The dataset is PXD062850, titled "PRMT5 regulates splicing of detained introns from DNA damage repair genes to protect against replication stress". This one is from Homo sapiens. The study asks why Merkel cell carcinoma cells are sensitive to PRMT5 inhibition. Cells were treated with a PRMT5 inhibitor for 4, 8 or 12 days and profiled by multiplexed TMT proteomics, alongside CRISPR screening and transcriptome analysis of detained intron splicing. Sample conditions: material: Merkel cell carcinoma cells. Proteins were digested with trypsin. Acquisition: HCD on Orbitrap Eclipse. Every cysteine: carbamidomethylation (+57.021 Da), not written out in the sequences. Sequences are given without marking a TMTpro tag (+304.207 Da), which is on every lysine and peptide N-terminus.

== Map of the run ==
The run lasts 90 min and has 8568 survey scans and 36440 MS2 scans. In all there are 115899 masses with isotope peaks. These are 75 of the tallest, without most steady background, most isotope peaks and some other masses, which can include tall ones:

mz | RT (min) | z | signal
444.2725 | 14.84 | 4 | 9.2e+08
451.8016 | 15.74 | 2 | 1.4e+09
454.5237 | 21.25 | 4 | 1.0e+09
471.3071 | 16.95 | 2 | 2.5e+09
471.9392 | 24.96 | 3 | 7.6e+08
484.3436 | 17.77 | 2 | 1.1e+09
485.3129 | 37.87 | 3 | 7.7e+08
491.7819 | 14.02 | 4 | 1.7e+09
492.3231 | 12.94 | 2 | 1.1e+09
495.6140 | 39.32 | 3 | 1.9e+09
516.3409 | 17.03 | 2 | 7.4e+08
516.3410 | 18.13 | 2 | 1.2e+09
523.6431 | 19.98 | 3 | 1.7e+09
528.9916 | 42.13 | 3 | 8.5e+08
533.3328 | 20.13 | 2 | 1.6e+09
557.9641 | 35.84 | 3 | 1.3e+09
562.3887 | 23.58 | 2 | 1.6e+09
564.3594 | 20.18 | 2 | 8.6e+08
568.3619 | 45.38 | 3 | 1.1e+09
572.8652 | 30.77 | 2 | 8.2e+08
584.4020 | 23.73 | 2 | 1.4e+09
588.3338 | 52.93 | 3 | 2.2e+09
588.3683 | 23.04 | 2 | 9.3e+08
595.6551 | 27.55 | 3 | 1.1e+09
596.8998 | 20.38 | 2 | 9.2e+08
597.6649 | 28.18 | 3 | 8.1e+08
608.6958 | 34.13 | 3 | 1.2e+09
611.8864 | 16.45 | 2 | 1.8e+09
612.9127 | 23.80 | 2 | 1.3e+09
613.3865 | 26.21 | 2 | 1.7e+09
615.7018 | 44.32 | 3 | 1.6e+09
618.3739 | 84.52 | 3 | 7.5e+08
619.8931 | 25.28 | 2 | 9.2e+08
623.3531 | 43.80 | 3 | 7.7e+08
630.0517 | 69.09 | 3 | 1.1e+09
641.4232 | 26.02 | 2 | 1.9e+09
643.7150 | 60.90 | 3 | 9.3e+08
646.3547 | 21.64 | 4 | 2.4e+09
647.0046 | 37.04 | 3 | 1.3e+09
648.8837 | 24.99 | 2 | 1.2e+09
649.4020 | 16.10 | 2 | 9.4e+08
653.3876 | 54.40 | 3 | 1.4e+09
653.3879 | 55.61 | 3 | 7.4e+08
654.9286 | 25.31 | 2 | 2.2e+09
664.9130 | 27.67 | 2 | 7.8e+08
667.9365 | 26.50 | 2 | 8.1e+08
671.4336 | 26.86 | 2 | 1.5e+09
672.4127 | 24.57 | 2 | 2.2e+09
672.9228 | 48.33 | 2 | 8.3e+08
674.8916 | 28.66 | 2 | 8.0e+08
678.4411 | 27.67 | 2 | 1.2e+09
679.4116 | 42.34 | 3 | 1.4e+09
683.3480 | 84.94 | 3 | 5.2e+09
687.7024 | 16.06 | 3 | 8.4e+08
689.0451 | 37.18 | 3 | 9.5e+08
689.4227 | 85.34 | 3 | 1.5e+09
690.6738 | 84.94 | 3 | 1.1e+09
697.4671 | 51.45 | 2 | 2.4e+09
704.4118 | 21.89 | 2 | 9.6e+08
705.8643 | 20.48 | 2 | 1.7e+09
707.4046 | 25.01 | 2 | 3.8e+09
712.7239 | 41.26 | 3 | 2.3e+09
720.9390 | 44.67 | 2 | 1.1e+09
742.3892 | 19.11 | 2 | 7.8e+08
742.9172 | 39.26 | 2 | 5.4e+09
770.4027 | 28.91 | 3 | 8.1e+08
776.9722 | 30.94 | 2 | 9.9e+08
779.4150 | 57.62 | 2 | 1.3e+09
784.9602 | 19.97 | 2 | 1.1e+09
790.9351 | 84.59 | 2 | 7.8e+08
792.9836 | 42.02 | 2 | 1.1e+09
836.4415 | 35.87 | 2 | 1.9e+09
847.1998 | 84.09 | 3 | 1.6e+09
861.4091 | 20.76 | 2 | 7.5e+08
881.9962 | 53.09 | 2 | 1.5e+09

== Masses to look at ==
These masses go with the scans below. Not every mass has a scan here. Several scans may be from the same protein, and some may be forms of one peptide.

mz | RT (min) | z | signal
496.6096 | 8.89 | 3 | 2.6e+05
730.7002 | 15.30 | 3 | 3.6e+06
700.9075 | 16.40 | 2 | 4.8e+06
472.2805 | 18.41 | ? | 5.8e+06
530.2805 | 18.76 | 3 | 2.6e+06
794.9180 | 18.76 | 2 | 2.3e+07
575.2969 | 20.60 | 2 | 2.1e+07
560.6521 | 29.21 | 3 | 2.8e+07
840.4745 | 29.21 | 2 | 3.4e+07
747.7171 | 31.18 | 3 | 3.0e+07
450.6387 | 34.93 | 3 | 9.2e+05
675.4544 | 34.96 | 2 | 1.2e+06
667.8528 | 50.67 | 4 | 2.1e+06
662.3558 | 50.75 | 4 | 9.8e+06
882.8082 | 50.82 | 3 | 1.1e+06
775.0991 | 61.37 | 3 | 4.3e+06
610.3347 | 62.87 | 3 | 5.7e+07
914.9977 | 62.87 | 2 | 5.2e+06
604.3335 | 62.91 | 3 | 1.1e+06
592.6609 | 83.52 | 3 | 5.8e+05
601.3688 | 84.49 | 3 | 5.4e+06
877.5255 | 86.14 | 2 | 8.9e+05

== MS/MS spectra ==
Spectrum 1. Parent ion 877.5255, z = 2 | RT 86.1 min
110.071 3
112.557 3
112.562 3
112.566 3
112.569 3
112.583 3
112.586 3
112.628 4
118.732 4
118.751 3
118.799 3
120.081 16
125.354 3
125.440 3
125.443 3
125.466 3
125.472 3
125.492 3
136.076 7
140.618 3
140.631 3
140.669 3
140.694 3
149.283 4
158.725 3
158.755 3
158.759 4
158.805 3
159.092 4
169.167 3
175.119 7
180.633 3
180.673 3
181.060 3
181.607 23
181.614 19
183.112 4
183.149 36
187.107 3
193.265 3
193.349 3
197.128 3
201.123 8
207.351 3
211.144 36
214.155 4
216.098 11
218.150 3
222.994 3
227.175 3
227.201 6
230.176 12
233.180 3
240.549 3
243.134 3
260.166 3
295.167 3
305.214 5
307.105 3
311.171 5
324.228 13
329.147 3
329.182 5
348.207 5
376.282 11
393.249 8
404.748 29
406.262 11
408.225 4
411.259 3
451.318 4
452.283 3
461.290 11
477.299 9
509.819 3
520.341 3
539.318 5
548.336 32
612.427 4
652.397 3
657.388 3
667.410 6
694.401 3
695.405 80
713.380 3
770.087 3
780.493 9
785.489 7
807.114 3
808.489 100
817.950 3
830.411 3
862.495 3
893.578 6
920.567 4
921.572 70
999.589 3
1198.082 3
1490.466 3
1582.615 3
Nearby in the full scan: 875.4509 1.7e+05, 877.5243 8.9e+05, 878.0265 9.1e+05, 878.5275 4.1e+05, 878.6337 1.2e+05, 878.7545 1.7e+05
First choice: TAAFLLPILSQIY
Assignment confidence: 0.99
Next best: none found
Protein: ATP-dependent RNA helicase DDX3X (DDX3X, O00571) (or a close relative)
Explained peaks: 295.167 y2 +IY | 406.262 b1 +T | 477.299 b2 +A | 548.336 b3 +A | 695.405 b4 +F | 808.489 b5 +L | 921.572 b6 +L | 520.341 a3 | 667.410 a4 | 780.493 a5 | 893.578 a6 | 183.112 internal LS-H2O | 183.149 internal LP-CO | 201.123 internal LS | 211.144 internal LP | 216.098 internal SQ | 227.175 internal LL | 311.171 internal LSQ-H2O | 324.228 internal LLP | 329.182 internal LSQ | 411.259 internal PILS | 539.318 internal PILSQ | 120.081 imm F | 136.076 imm Y | 305.214 intact tag

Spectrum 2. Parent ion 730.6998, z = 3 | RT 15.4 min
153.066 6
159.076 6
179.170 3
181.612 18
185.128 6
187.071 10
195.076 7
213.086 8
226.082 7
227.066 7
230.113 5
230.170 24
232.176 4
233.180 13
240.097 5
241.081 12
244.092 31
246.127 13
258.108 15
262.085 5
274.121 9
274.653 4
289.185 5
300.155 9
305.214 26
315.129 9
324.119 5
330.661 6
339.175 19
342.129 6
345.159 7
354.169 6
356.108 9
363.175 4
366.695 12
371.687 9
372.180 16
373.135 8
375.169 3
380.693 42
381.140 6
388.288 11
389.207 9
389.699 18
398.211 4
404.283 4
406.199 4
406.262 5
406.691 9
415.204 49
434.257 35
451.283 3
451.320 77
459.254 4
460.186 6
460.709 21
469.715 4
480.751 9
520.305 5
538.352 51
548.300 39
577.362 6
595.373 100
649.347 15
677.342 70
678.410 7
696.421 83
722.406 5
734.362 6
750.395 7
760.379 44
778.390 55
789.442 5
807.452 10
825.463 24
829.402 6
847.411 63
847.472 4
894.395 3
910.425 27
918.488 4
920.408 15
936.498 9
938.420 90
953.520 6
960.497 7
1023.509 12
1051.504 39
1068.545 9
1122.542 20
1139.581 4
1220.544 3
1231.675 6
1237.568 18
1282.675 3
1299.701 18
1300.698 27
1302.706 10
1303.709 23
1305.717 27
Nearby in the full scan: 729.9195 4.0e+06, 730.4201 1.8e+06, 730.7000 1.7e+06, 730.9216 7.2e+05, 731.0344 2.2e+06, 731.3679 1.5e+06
First choice: ENETCLADQETGSK
Assignment confidence: 0.99
Next best: none found
Protein: Zinc finger protein 280D (ZNF280D, Q6N043)
Explained peaks: 451.320 y1 +K | 538.352 y2 +S | 595.373 y3 +G | 696.421 y4 +T | 825.463 y5 +E | 953.520 y6 +Q | 1068.545 y7 +D | 1139.581 y8 +A | 434.257 b1 +E | 548.300 b2 +N | 677.342 b3 +E | 778.390 b4 +T | 938.420 b5 +C | 1051.504 b6 +L | 1122.542 b7 +A | 1237.568 b8 +D | 577.362 y3-H2O | 289.185 y3-H2O²⁺ | 678.410 y4-H2O | 807.452 y5-H2O | 936.498 y6-NH3 | 760.379 b4-H2O | 920.408 b5-H2O | 1220.544 b8-NH3 | 406.262 a1 | 520.305 a2 | 649.347 a3 | 750.395 a4 | 910.425 a5 | 1023.509 a6 | 159.076 internal TG | 185.128 internal LA | 187.071 internal AD | 226.082 internal NE-H2O | 230.113 internal QE-CO | 240.097 internal QE-H2O | 244.092 internal NE | 246.127 internal CL-CO | 258.108 internal QE | 262.085 internal TC | 274.121 internal CL | 300.155 internal LAD | 315.129 internal ADQ | 345.159 internal CLA | 373.135 internal DQE | 375.169 internal TCL | 460.186 internal CLAD | 305.214 intact tag

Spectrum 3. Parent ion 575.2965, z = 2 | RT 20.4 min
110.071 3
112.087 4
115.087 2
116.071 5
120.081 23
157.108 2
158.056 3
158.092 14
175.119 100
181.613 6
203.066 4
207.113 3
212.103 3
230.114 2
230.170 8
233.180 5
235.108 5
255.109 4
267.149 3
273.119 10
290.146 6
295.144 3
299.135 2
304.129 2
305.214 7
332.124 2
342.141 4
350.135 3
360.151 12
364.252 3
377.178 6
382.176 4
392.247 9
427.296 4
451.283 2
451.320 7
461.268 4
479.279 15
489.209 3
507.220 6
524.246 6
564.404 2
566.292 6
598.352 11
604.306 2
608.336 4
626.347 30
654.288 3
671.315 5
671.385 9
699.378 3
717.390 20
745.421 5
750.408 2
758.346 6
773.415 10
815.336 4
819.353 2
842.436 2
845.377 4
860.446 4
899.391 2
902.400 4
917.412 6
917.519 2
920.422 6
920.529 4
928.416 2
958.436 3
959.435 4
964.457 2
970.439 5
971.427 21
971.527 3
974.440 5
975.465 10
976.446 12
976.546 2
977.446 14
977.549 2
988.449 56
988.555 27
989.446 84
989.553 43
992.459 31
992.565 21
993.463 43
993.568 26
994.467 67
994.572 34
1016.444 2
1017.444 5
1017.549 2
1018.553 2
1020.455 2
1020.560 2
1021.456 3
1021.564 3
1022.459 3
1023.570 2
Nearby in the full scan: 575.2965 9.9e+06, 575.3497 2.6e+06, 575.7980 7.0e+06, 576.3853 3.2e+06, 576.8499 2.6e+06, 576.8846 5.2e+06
First choice: SSFFSDR
Assignment confidence: 0.99
Next best: none found
Protein: ATP-dependent RNA helicase DDX3X (DDX3X, O00571)
Explained peaks: 175.119 y1 +R | 290.146 y2 +D | 377.178 y3 +S | 524.246 y4 +F | 671.315 y5 +F | 758.346 y6 +S | 392.247 b1 +S | 479.279 b2 +S | 626.347 b3 +F | 773.415 b4 +F | 860.446 b5 +S | 157.108 y1-H2O | 158.092 y1-NH3 | 273.119 y2-NH3 | 360.151 y3-NH3 | 507.220 y4-NH3 | 654.288 y5-NH3 | 461.268 b2-H2O | 608.336 b3-H2O | 842.436 b5-H2O | 364.252 a1 | 451.283 a2 | 598.352 a3 | 745.421 a4 | 566.292 p-H2O²⁺ | 332.124 internal FSD-H2O | 350.135 internal FSD | 382.176 internal SFF | 112.087 imm R-NH3 | 120.081 imm F | 305.214 intact tag

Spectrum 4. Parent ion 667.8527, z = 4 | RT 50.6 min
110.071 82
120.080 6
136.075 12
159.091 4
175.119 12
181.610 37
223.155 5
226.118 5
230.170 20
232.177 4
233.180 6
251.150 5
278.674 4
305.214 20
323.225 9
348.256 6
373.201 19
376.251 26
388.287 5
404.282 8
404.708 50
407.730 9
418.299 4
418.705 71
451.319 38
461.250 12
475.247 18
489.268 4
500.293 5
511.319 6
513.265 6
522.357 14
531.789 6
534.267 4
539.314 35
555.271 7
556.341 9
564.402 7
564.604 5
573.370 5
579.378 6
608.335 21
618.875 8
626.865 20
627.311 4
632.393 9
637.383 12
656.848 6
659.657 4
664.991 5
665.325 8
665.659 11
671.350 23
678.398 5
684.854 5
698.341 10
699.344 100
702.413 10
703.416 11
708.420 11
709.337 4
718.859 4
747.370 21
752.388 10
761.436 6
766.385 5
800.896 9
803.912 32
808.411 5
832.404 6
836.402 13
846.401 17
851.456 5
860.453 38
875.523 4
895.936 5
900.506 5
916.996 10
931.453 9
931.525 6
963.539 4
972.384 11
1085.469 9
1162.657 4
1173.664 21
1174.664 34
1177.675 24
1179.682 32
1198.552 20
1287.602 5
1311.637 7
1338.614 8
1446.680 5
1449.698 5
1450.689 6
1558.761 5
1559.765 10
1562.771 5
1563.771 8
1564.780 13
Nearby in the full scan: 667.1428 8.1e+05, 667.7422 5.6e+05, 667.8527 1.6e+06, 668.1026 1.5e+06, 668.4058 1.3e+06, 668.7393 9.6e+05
First choice: no peptide assigned

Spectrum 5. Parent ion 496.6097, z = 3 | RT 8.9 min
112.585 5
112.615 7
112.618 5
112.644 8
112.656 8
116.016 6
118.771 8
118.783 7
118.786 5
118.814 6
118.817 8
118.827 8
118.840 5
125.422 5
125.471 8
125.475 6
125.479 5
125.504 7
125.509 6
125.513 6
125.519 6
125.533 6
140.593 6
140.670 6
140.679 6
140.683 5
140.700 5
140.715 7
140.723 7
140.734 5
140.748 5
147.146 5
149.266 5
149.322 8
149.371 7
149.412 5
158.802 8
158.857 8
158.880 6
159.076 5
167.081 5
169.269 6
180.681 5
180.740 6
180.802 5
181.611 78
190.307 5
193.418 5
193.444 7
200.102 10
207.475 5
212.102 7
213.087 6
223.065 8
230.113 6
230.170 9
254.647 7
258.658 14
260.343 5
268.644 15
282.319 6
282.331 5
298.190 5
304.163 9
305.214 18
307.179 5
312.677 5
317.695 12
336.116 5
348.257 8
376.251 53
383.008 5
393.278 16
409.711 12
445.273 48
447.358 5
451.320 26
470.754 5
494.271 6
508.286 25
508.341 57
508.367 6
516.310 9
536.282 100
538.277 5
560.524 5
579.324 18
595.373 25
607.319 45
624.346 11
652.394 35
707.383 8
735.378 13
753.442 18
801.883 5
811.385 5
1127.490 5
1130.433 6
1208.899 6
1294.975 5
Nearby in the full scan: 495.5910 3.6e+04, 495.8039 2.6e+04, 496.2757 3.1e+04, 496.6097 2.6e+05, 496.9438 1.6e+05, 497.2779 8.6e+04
First choice: ACAQTGSGK
Assignment confidence: 0.99
Next best: none found
Protein: ATP-dependent RNA helicase DDX3X (DDX3X, O00571) (or a close relative)
Explained peaks: 451.320 y1 +K | 508.341 y2 +G | 595.373 y3 +S | 298.190 y3²⁺ | 652.394 y4 +G | 753.442 y5 +T | 376.251 b1 +A | 536.282 b2 +C | 607.319 b3 +A | 735.378 b4 +Q | 317.695 y4-H2O²⁺ | 348.257 a1 | 508.286 a2 | 579.324 a3 | 707.383 a4 | 305.214 intact tag

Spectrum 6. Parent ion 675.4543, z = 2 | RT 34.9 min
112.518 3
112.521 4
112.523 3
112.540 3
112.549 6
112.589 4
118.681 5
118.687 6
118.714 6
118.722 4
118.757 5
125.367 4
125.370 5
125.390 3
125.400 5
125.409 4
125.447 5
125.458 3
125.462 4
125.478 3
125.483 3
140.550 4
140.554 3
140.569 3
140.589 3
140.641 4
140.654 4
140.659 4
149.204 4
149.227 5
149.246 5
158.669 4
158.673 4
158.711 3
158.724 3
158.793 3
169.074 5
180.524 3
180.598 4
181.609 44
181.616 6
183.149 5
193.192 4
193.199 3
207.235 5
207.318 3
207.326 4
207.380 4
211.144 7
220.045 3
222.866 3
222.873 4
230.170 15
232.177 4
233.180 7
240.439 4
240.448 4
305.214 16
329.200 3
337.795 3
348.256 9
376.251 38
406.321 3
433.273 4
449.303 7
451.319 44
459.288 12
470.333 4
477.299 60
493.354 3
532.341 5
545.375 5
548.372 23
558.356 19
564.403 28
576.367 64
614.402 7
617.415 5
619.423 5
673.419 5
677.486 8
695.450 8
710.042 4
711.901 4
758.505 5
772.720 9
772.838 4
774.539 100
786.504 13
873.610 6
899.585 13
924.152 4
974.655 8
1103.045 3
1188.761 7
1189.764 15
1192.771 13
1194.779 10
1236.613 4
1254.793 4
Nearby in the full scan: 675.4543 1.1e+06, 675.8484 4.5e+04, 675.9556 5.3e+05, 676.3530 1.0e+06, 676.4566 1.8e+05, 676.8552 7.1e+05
First choice: ATVPIIK
Assignment confidence: 0.98
Next best: none found
Protein: Terminal nucleotidyltransferase 4B (TENT4B, Q8NDF8) (or a close relative)
Explained peaks: 451.319 y1 +K | 564.403 y2 +I | 677.486 y3 +I | 774.539 y4 +P | 873.610 y5 +V | 974.655 y6 +T | 376.251 b1 +A | 477.299 b2 +T | 576.367 b3 +V | 673.419 b4 +P | 786.504 b5 +I | 899.585 b6 +I | 459.288 b2-H2O | 558.356 b3-H2O | 348.256 a1 | 449.303 a2 | 548.372 a3 | 758.505 a5 | 183.149 internal PI-CO | 211.144 internal PI | 305.214 intact tag

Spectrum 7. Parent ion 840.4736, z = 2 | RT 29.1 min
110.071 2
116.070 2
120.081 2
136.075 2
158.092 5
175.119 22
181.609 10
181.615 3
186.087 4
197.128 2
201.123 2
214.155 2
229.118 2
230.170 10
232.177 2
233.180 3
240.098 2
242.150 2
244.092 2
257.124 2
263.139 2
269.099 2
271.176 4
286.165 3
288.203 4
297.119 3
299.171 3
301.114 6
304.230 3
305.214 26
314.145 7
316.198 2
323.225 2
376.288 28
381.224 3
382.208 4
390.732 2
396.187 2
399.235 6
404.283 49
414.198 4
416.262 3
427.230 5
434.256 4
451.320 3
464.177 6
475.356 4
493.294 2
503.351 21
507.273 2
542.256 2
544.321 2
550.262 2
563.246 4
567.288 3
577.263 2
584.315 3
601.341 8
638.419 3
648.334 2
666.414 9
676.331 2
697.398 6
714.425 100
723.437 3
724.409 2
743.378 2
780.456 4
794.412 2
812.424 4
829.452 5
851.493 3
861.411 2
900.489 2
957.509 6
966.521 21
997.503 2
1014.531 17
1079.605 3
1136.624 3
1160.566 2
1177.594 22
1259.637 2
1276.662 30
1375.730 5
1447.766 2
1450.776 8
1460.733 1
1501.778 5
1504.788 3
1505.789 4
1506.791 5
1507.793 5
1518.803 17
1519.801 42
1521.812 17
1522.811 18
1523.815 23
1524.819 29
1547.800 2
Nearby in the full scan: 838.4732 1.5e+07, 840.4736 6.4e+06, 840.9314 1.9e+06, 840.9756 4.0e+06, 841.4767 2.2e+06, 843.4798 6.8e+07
First choice: VVYGGADIGQQIR
Assignment confidence: 0.99
Next best: none found
Protein: ATP-dependent RNA helicase DDX3X (DDX3X, O00571) (or a close relative)
Explained peaks: 175.119 y1 +R | 288.203 y2 +I | 416.262 y3 +Q | 544.321 y4 +Q | 601.341 y5 +G | 714.425 y6 +I | 829.452 y7 +D | 900.489 y8 +A | 957.509 y9 +G | 1014.531 y10 +G | 1177.594 y11 +Y | 1276.662 y12 +V | 404.283 b1 +V | 503.351 b2 +V | 666.414 b3 +Y | 723.437 b4 +G | 780.456 b5 +G | 851.493 b6 +A | 966.521 b7 +D | 1079.605 b8 +I | 1136.624 b9 +G | 158.092 y1-NH3 | 271.176 y2-NH3 | 399.235 y3-NH3 | 584.315 y5-NH3 | 697.398 y6-NH3 | 812.424 y7-NH3 | 997.503 y10-NH3 | 1160.566 y11-NH3 | 1259.637 y12-NH3 | 376.288 a1 | 475.356 a2 | 638.419 a3 | 186.087 internal GQ | 201.123 internal DI-CO | 214.155 internal QI-CO | 229.118 internal DI | 242.150 internal QI | 244.092 internal GAD | 257.124 internal QQ | 263.139 internal VY | 299.171 internal IGQ | 301.114 internal GGAD | 314.145 internal GQQ | 414.198 internal DIGQ | 427.230 internal IGQQ | 136.075 imm Y | 305.214 intact tag

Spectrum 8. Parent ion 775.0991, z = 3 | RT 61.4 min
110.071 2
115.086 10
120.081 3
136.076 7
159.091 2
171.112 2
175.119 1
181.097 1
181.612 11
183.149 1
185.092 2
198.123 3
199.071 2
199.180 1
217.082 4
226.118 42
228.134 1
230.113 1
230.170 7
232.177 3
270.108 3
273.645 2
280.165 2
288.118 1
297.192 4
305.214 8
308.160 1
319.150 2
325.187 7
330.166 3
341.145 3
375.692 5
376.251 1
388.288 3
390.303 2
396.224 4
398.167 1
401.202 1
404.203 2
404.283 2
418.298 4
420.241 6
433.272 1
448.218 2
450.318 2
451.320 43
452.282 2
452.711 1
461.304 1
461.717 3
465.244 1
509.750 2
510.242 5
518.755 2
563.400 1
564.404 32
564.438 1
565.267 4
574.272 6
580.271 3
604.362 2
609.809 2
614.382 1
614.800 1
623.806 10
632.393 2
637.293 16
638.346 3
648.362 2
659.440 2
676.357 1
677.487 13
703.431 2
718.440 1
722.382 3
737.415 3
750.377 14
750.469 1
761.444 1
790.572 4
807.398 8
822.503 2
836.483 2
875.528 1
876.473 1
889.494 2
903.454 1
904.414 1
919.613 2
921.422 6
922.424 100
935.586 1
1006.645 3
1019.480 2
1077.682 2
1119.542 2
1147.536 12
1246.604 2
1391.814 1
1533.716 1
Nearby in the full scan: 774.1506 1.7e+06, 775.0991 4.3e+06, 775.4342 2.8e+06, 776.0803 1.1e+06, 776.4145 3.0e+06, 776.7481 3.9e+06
First choice: DCGLGDPQVASELLLK
Assignment confidence: 0.99
Next best: none found
Protein: Pentatricopeptide repeat-containing protein 1, mitochondrial (PTCD1, O75127)
Explained peaks: 451.320 y1 +K | 564.404 y2 +L | 677.487 y3 +L | 790.572 y4 +L | 919.613 y5 +E | 1006.645 y6 +S | 1077.682 y7 +A | 420.241 b1 +D | 580.271 b2 +C | 637.293 b3 +G | 750.377 b4 +L | 807.398 b5 +G | 922.424 b6 +D | 1019.480 b7 +P | 1147.536 b8 +Q | 1246.604 b9 +V | 1533.716 b12 +ASE | 904.414 b6-H2O | 722.382 a4 | 1119.542 a8 | 171.112 internal GL | 198.123 internal PQ-CO | 199.071 internal SE-H2O | 217.082 internal SE | 226.118 internal PQ | 228.134 internal QV | 270.108 internal GDP | 288.118 internal ASE | 325.187 internal PQV | 330.166 internal SEL | 341.145 internal DPQ | 396.224 internal PQVA | 398.167 internal GDPQ | 401.202 internal ASEL | 305.214 intact tag

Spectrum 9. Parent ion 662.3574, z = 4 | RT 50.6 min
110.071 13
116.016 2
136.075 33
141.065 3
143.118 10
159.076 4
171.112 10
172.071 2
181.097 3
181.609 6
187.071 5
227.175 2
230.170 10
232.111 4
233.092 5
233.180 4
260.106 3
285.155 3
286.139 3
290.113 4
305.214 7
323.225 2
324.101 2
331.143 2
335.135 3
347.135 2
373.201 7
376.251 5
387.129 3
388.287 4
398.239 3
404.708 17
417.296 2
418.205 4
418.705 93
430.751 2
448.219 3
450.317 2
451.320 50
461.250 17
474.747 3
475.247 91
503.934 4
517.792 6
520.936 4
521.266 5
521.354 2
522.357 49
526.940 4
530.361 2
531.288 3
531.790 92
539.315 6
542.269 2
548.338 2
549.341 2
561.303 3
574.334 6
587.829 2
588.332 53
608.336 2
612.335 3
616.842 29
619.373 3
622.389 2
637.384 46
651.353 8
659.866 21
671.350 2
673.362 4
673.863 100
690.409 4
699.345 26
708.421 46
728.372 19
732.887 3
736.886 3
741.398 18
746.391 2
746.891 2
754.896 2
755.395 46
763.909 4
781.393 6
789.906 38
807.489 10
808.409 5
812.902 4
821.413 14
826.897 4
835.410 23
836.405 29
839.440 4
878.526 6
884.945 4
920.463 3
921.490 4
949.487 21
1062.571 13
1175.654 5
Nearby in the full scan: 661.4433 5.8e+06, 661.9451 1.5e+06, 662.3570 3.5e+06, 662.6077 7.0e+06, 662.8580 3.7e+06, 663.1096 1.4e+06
First choice: AYCHILLGNYCVAVADAK
Assignment confidence: 0.99
Next best: none found
Protein: Protein SGT1 homolog (SUGT1, Q9Y2Z0)
Explained peaks: 451.320 y1 +K | 522.357 y2 +A | 637.384 y3 +D | 708.421 y4 +A | 807.489 y5 +V | 878.526 y6 +A | 376.251 b1 +A | 539.315 b2 +Y | 699.345 b3 +C | 836.405 b4 +H | 418.705 b4²⁺ | 949.487 b5 +I | 475.247 b5²⁺ | 1062.571 b6 +L | 531.790 b6²⁺ | 1175.654 b7 +L | 588.332 b7²⁺ | 616.842 b8²⁺ +G | 673.863 b9²⁺ +N | 755.395 b10²⁺ +Y | 835.410 b11²⁺ +C | 884.945 b12²⁺ +V | 920.463 b13²⁺ +A | 619.373 y3-H2O | 690.409 y4-H2O | 746.391 b10-H2O²⁺ | 826.897 b11-NH3²⁺ | 671.350 a3 | 808.409 a4 | 921.490 a5 | 143.118 internal LG-CO | 159.076 internal AD-CO | 171.112 internal LG | 172.071 internal GN | 187.071 internal AD | 227.175 internal IL | 232.111 internal CV-CO | 260.106 internal CV | 285.155 internal LGN | 286.139 internal VAD | 324.101 internal YC | 331.143 internal CVA | 335.135 internal GNY | 398.239 internal LLGN | 448.219 internal LGNY | 110.071 imm H | 136.075 imm Y | 305.214 intact tag | 746.891 b10-H2O²⁺ isotope

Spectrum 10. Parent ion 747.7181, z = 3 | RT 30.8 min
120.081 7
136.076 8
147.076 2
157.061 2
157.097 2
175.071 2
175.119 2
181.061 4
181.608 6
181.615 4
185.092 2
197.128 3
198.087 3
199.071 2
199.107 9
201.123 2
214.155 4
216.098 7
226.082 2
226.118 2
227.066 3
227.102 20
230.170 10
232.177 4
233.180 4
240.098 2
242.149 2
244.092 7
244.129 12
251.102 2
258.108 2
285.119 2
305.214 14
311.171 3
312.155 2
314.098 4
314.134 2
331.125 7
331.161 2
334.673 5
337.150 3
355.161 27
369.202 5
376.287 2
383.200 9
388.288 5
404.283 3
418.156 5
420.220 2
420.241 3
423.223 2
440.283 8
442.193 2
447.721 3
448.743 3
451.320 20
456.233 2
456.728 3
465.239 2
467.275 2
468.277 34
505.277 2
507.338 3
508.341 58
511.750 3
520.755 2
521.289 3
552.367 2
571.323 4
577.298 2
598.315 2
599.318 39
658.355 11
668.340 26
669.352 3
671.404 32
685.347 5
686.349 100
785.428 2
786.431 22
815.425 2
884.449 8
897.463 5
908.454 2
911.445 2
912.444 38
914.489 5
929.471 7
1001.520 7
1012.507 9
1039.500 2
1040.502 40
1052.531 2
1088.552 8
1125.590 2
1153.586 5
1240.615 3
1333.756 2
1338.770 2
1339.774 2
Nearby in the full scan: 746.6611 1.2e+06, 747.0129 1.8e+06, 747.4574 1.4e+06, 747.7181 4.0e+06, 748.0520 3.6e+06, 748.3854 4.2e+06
First choice: YMSPEQISSQDYGK
Assignment confidence: 0.99
Next best: none found
Protein: Interferon-induced, double-stranded RNA-activated protein kinase (EIF2AK2, P19525)
Explained peaks: 451.320 y1 +K | 508.341 y2 +G | 671.404 y3 +Y | 786.431 y4 +D | 914.489 y5 +Q | 1001.520 y6 +S | 1088.552 y7 +S | 468.277 b1 +Y | 599.318 b2 +M | 686.349 b3 +S | 912.444 b5 +PE | 1040.502 b6 +Q | 1153.586 b7 +I | 1240.615 b8 +S | 897.463 y5-NH3 | 448.743 y5-H2O²⁺ | 668.340 b3-H2O | 440.283 a1 | 571.323 a2 | 658.355 a3 | 884.449 a5 | 1012.507 a6 | 1125.590 a7 | 147.076 internal SS-CO | 157.061 internal SS-H2O | 157.097 internal SP-CO | 175.071 internal SS | 185.092 internal SP | 198.087 internal SQ-H2O | 199.107 internal PE-CO | 201.123 internal IS | 214.155 internal QI-CO | 216.098 internal SQ | 227.102 internal PE | 240.098 internal EQ-H2O | 242.149 internal QI | 244.092 internal QD | 258.108 internal EQ | 314.134 internal SPE | 331.125 internal SQD | 337.150 internal PEQ-H2O | 355.161 internal PEQ | 418.156 internal SSQD | 442.193 internal SPEQ | 136.076 imm Y | 305.214 intact tag

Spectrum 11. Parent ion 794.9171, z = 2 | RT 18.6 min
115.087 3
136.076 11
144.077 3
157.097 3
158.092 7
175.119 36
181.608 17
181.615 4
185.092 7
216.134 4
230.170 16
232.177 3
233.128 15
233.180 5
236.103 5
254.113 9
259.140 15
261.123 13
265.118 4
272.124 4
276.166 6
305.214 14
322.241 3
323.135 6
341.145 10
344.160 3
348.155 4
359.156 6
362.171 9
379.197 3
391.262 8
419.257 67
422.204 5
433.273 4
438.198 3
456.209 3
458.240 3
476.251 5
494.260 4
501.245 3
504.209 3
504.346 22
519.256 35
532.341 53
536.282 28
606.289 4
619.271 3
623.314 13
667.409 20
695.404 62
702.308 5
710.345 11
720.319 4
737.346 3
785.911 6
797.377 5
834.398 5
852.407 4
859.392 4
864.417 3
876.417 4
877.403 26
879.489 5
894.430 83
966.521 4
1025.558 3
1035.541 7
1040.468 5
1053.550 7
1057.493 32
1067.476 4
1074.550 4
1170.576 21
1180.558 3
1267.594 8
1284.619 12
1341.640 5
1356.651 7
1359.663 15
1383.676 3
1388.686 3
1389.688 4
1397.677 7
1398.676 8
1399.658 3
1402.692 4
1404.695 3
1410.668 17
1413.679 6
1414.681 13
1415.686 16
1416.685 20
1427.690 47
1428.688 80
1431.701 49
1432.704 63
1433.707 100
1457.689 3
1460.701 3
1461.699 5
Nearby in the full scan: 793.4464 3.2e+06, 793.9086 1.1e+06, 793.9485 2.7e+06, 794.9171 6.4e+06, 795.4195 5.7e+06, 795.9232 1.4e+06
First choice: NLYPSSSPYTR
Assignment confidence: 0.99
Next best: none found
Protein: Protein SGT1 homolog (SUGT1, Q9Y2Z0)
Explained peaks: 175.119 y1 +R | 276.166 y2 +T | 536.282 y4 +PY | 623.314 y5 +S | 710.345 y6 +S | 797.377 y7 +S | 894.430 y8 +P | 1057.493 y9 +Y | 1170.576 y10 +L | 419.257 b1 +N | 532.341 b2 +L | 695.404 b3 +Y | 879.489 b5 +PS | 966.521 b6 +S | 1053.550 b7 +S | 158.092 y1-NH3 | 259.140 y2-NH3 | 422.204 y3-NH3 | 519.256 y4-NH3 | 606.289 y5-NH3 | 876.417 y8-H2O | 877.403 y8-NH3 | 1040.468 y9-NH3 | 1035.541 b7-H2O | 1397.677 b10-NH3 | 391.262 a1 | 504.346 a2 | 667.409 a3 | 1025.558 a7 | 785.911 p-H2O²⁺ | 157.097 internal PS-CO | 185.092 internal PS | 233.128 internal YP-CO | 254.113 internal PSS-H2O | 261.123 internal YP | 265.118 internal YT | 272.124 internal PSS | 344.160 internal PYT-H2O | 348.155 internal YPS | 359.156 internal PSSS | 362.171 internal PYT | 456.209 internal PSSSP | 619.271 internal PSSSPY | 136.076 imm Y | 305.214 intact tag | 1398.676 b10-NH3 isotope

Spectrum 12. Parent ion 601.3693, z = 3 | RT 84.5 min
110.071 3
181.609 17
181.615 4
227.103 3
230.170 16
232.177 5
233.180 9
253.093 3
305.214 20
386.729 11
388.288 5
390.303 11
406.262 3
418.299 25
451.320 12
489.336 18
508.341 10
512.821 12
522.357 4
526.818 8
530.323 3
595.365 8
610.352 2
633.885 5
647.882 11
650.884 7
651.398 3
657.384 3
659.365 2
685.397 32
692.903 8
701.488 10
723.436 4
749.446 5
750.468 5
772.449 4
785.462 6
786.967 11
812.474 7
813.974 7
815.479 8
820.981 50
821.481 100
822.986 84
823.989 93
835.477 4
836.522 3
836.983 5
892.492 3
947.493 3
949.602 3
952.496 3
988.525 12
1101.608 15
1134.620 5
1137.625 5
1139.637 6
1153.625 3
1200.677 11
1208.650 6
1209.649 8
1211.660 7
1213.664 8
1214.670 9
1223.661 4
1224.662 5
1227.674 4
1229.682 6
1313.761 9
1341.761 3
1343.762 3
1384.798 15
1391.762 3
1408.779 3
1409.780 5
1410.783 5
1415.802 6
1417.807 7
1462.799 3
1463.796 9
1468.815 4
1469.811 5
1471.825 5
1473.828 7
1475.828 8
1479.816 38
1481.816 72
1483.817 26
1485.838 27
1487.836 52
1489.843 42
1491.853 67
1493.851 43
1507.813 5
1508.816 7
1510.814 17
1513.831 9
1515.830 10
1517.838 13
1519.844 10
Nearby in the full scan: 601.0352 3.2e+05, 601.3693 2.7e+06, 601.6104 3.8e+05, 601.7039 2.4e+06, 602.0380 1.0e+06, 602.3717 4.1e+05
First choice: LALVISELEGK + a sodium ion in place of a proton (+21.982 Da) (site open)
Assignment confidence: 0.40
Next best: none found
Protein: Tripartite motif-containing protein 26 (TRIM26, Q12899), if the peptide is right
Explained peaks: 451.320 y1 +K | 508.341 y2 +G | 659.365 y3 +E(+21.98) | 772.449 y4 +L | 386.729 y4²⁺ | 988.525 y6 +SE | 1101.608 y7 +I | 1200.677 y8 +V | 1313.761 y9 +L | 657.384 y9²⁺ | 1384.798 y10 +A | 692.903 y10²⁺ | 418.299 b1 +L | 489.336 b2 +A | 701.488 b4 +LV | 390.303 a1 | 595.365 p-H2O³⁺ | 305.214 intact tag

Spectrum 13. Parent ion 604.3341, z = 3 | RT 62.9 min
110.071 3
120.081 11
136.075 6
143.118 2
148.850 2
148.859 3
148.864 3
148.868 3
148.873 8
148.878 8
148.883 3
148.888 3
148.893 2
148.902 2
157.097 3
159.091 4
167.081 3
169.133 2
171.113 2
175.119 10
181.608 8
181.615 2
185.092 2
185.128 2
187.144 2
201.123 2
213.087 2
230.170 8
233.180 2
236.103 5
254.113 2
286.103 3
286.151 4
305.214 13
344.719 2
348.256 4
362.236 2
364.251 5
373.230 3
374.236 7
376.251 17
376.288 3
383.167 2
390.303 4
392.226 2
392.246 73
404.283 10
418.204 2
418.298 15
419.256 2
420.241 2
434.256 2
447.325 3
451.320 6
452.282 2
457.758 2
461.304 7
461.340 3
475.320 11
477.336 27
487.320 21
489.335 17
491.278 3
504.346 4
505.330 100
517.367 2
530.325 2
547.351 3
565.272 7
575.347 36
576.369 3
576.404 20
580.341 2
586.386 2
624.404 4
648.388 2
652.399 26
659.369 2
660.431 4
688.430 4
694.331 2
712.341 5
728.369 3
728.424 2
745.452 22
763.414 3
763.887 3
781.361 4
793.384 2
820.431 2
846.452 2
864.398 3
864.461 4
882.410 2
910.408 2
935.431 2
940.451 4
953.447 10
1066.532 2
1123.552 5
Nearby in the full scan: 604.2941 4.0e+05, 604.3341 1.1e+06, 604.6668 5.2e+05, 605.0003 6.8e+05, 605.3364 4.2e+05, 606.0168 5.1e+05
First choice: VGNLGLATS(-18.01)FFNER
Assignment confidence: 0.55
Next best: VGNLGLAT(-18.01)SFFNER (0.35)
Protein: ATP-dependent RNA helicase DDX3X (DDX3X, O00571)
Explained peaks, assuming the first: 175.119 y1 +R | 418.204 y3 +NE | 565.272 y4 +F | 712.341 y5 +F | 781.361 y6 +S(-18.01) | 882.410 y7 +T | 953.447 y8 +A | 1066.532 y9 +L | 1123.552 y10 +G | 404.283 b1 +V | 461.304 b2 +G | 575.347 b3 +N | 688.430 b4 +L | 745.452 b5 +G | 286.151 y2-H2O | 694.331 y5-H2O | 864.398 y7-H2O | 935.431 y8-H2O | 728.424 b5-NH3 | 376.288 a1 | 547.351 a3 | 120.081 imm F | 305.214 intact tag

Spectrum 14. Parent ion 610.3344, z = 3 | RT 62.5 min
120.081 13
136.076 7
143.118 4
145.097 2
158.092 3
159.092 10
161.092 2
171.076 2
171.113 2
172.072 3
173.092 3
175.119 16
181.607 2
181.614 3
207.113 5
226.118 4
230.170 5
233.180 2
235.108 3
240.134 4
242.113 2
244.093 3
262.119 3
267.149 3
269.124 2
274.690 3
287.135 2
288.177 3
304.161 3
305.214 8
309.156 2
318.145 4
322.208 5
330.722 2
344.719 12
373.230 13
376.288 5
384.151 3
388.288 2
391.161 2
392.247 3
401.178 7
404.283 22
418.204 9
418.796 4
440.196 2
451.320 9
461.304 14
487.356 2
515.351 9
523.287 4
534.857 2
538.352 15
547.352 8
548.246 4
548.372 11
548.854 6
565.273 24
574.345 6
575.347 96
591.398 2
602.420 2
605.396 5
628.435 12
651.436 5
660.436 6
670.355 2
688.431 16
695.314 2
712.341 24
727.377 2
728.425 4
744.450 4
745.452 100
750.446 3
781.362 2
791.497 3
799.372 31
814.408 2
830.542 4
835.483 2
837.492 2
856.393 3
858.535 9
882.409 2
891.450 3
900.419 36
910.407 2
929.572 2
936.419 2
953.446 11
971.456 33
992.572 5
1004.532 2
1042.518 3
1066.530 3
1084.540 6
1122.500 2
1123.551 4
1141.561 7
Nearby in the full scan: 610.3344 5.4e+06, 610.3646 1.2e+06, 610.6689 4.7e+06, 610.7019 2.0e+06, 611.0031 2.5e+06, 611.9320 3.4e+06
First choice: VGNLGLATSFFNER
Assignment confidence: 0.99
Next best: none found
Protein: ATP-dependent RNA helicase DDX3X (DDX3X, O00571)
Explained peaks: 175.119 y1 +R | 304.161 y2 +E | 418.204 y3 +N | 565.273 y4 +F | 712.341 y5 +F | 799.372 y6 +S | 900.419 y7 +T | 971.456 y8 +A | 1084.540 y9 +L | 1141.561 y10 +G | 404.283 b1 +V | 461.304 b2 +G | 575.347 b3 +N | 688.431 b4 +L | 745.452 b5 +G | 858.535 b6 +L | 929.572 b7 +A | 158.092 y1-NH3 | 287.135 y2-NH3 | 401.178 y3-NH3 | 548.246 y4-NH3 | 695.314 y5-NH3 | 781.362 y6-H2O | 882.409 y7-H2O | 953.446 y8-H2O | 1066.530 y9-H2O | 1123.551 y10-H2O | 728.425 b5-NH3 | 376.288 a1 | 547.352 a3 | 660.436 a4 | 830.542 a6 | 143.118 internal LG-CO | 145.097 internal AT-CO | 171.113 internal LG | 172.072 internal GN | 173.092 internal AT | 207.113 internal SF-CO | 235.108 internal SF | 244.093 internal NE | 262.119 internal FN | 391.161 internal FNE | 120.081 imm F | 305.214 intact tag

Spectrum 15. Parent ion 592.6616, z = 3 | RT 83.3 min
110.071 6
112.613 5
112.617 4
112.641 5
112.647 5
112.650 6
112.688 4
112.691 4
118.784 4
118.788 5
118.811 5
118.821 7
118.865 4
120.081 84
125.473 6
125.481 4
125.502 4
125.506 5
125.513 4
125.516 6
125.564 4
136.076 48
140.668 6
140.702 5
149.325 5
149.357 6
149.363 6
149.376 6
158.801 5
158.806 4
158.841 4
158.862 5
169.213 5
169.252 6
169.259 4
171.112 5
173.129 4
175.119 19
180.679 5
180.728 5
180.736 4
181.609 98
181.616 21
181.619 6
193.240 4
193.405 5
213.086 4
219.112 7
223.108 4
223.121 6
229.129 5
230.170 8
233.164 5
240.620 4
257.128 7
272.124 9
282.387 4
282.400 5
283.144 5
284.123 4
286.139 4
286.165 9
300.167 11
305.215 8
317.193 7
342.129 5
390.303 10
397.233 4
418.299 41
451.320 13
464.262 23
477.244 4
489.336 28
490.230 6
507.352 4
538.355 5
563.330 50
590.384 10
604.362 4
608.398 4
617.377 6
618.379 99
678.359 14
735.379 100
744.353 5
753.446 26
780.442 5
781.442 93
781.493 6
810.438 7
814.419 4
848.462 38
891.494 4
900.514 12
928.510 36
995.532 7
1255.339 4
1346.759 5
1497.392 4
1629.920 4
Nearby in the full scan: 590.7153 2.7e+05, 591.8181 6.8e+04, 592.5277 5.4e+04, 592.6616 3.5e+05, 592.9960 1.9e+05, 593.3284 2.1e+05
First choice: LAEYFIGDVFAAR
Assignment confidence: 0.99
Next best: none found
Protein: Exportin-6 (XPO6, Q96QU8)
Explained peaks: 175.119 y1 +R | 317.193 y3 +AA | 464.262 y4 +F | 563.330 y5 +V | 678.359 y6 +D | 735.379 y7 +G | 848.462 y8 +I | 995.532 y9 +F | 418.299 b1 +L | 489.336 b2 +A | 618.379 b3 +E | 781.442 b4 +Y | 928.510 b5 +F | 229.129 y2-NH3 | 300.167 y3-NH3 | 390.303 a1 | 590.384 a3 | 753.446 a4 | 900.514 a5 | 171.112 internal IG | 219.112 internal FA | 272.124 internal GDV | 286.139 internal IGD | 120.081 imm F | 136.076 imm Y | 305.215 intact tag

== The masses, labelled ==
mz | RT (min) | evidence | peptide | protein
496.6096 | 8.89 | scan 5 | ACAQTGSGK | DDX3X (or a close relative)
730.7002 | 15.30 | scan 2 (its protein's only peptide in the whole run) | ENETCLADQETGSK | ZNF280D (rests on one peptide)
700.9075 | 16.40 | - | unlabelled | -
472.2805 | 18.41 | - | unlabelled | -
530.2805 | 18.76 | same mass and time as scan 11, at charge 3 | NLYPSSSPYTR | SUGT1
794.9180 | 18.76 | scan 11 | NLYPSSSPYTR | SUGT1
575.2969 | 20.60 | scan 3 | SSFFSDR | DDX3X
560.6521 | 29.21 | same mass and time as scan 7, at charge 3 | VVYGGADIGQQIR | DDX3X (or a close relative)
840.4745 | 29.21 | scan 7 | VVYGGADIGQQIR | DDX3X (or a close relative)
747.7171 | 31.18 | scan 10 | YMSPEQISSQDYGK | EIF2AK2
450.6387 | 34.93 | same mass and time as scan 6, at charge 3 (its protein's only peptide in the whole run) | ATVPIIK | TENT4B (or a close relative) (rests on one peptide)
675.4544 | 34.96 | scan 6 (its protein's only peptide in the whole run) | ATVPIIK | TENT4B (or a close relative) (rests on one peptide)
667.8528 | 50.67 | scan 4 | unlabelled | -
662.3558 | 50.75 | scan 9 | AYCHILLGNYCVAVADAK | SUGT1
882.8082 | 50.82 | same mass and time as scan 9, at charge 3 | AYCHILLGNYCVAVADAK | SUGT1
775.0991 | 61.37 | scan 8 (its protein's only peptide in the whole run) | DCGLGDPQVASELLLK | PTCD1 (rests on one peptide)
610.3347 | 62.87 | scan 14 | VGNLGLATSFFNER | DDX3X
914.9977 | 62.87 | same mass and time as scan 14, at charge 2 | VGNLGLATSFFNER | DDX3X
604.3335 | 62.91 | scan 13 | VGNLGLATS(-18.01)FFNER (site uncertain) | DDX3X
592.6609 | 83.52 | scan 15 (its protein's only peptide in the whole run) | LAEYFIGDVFAAR | XPO6 (rests on one peptide)
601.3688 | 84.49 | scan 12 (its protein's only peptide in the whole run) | LALVISELEGK plus a sodium ion in place of a proton (+21.982 Da), site not determined (only a guess) | TRIM26, if the peptide is right (rests on one peptide)
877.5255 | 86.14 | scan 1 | TAAFLLPILSQIY | DDX3X (or a close relative)

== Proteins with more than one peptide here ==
- Scans 1, 3, 5, 7, 13 and 14: 5 peptides of ATP-dependent RNA helicase DDX3X (DDX3X, O00571). These scans cover residues 82-88, 222-243, 299-311 and 535-548 of its 662 residues. 3 of the peptides could also come from a close relative.
- Scans 9 and 11: 2 peptides of Protein SGT1 homolog (SUGT1, Q9Y2Z0). These scans cover residues 52-69 and 275-285 of its 365 residues.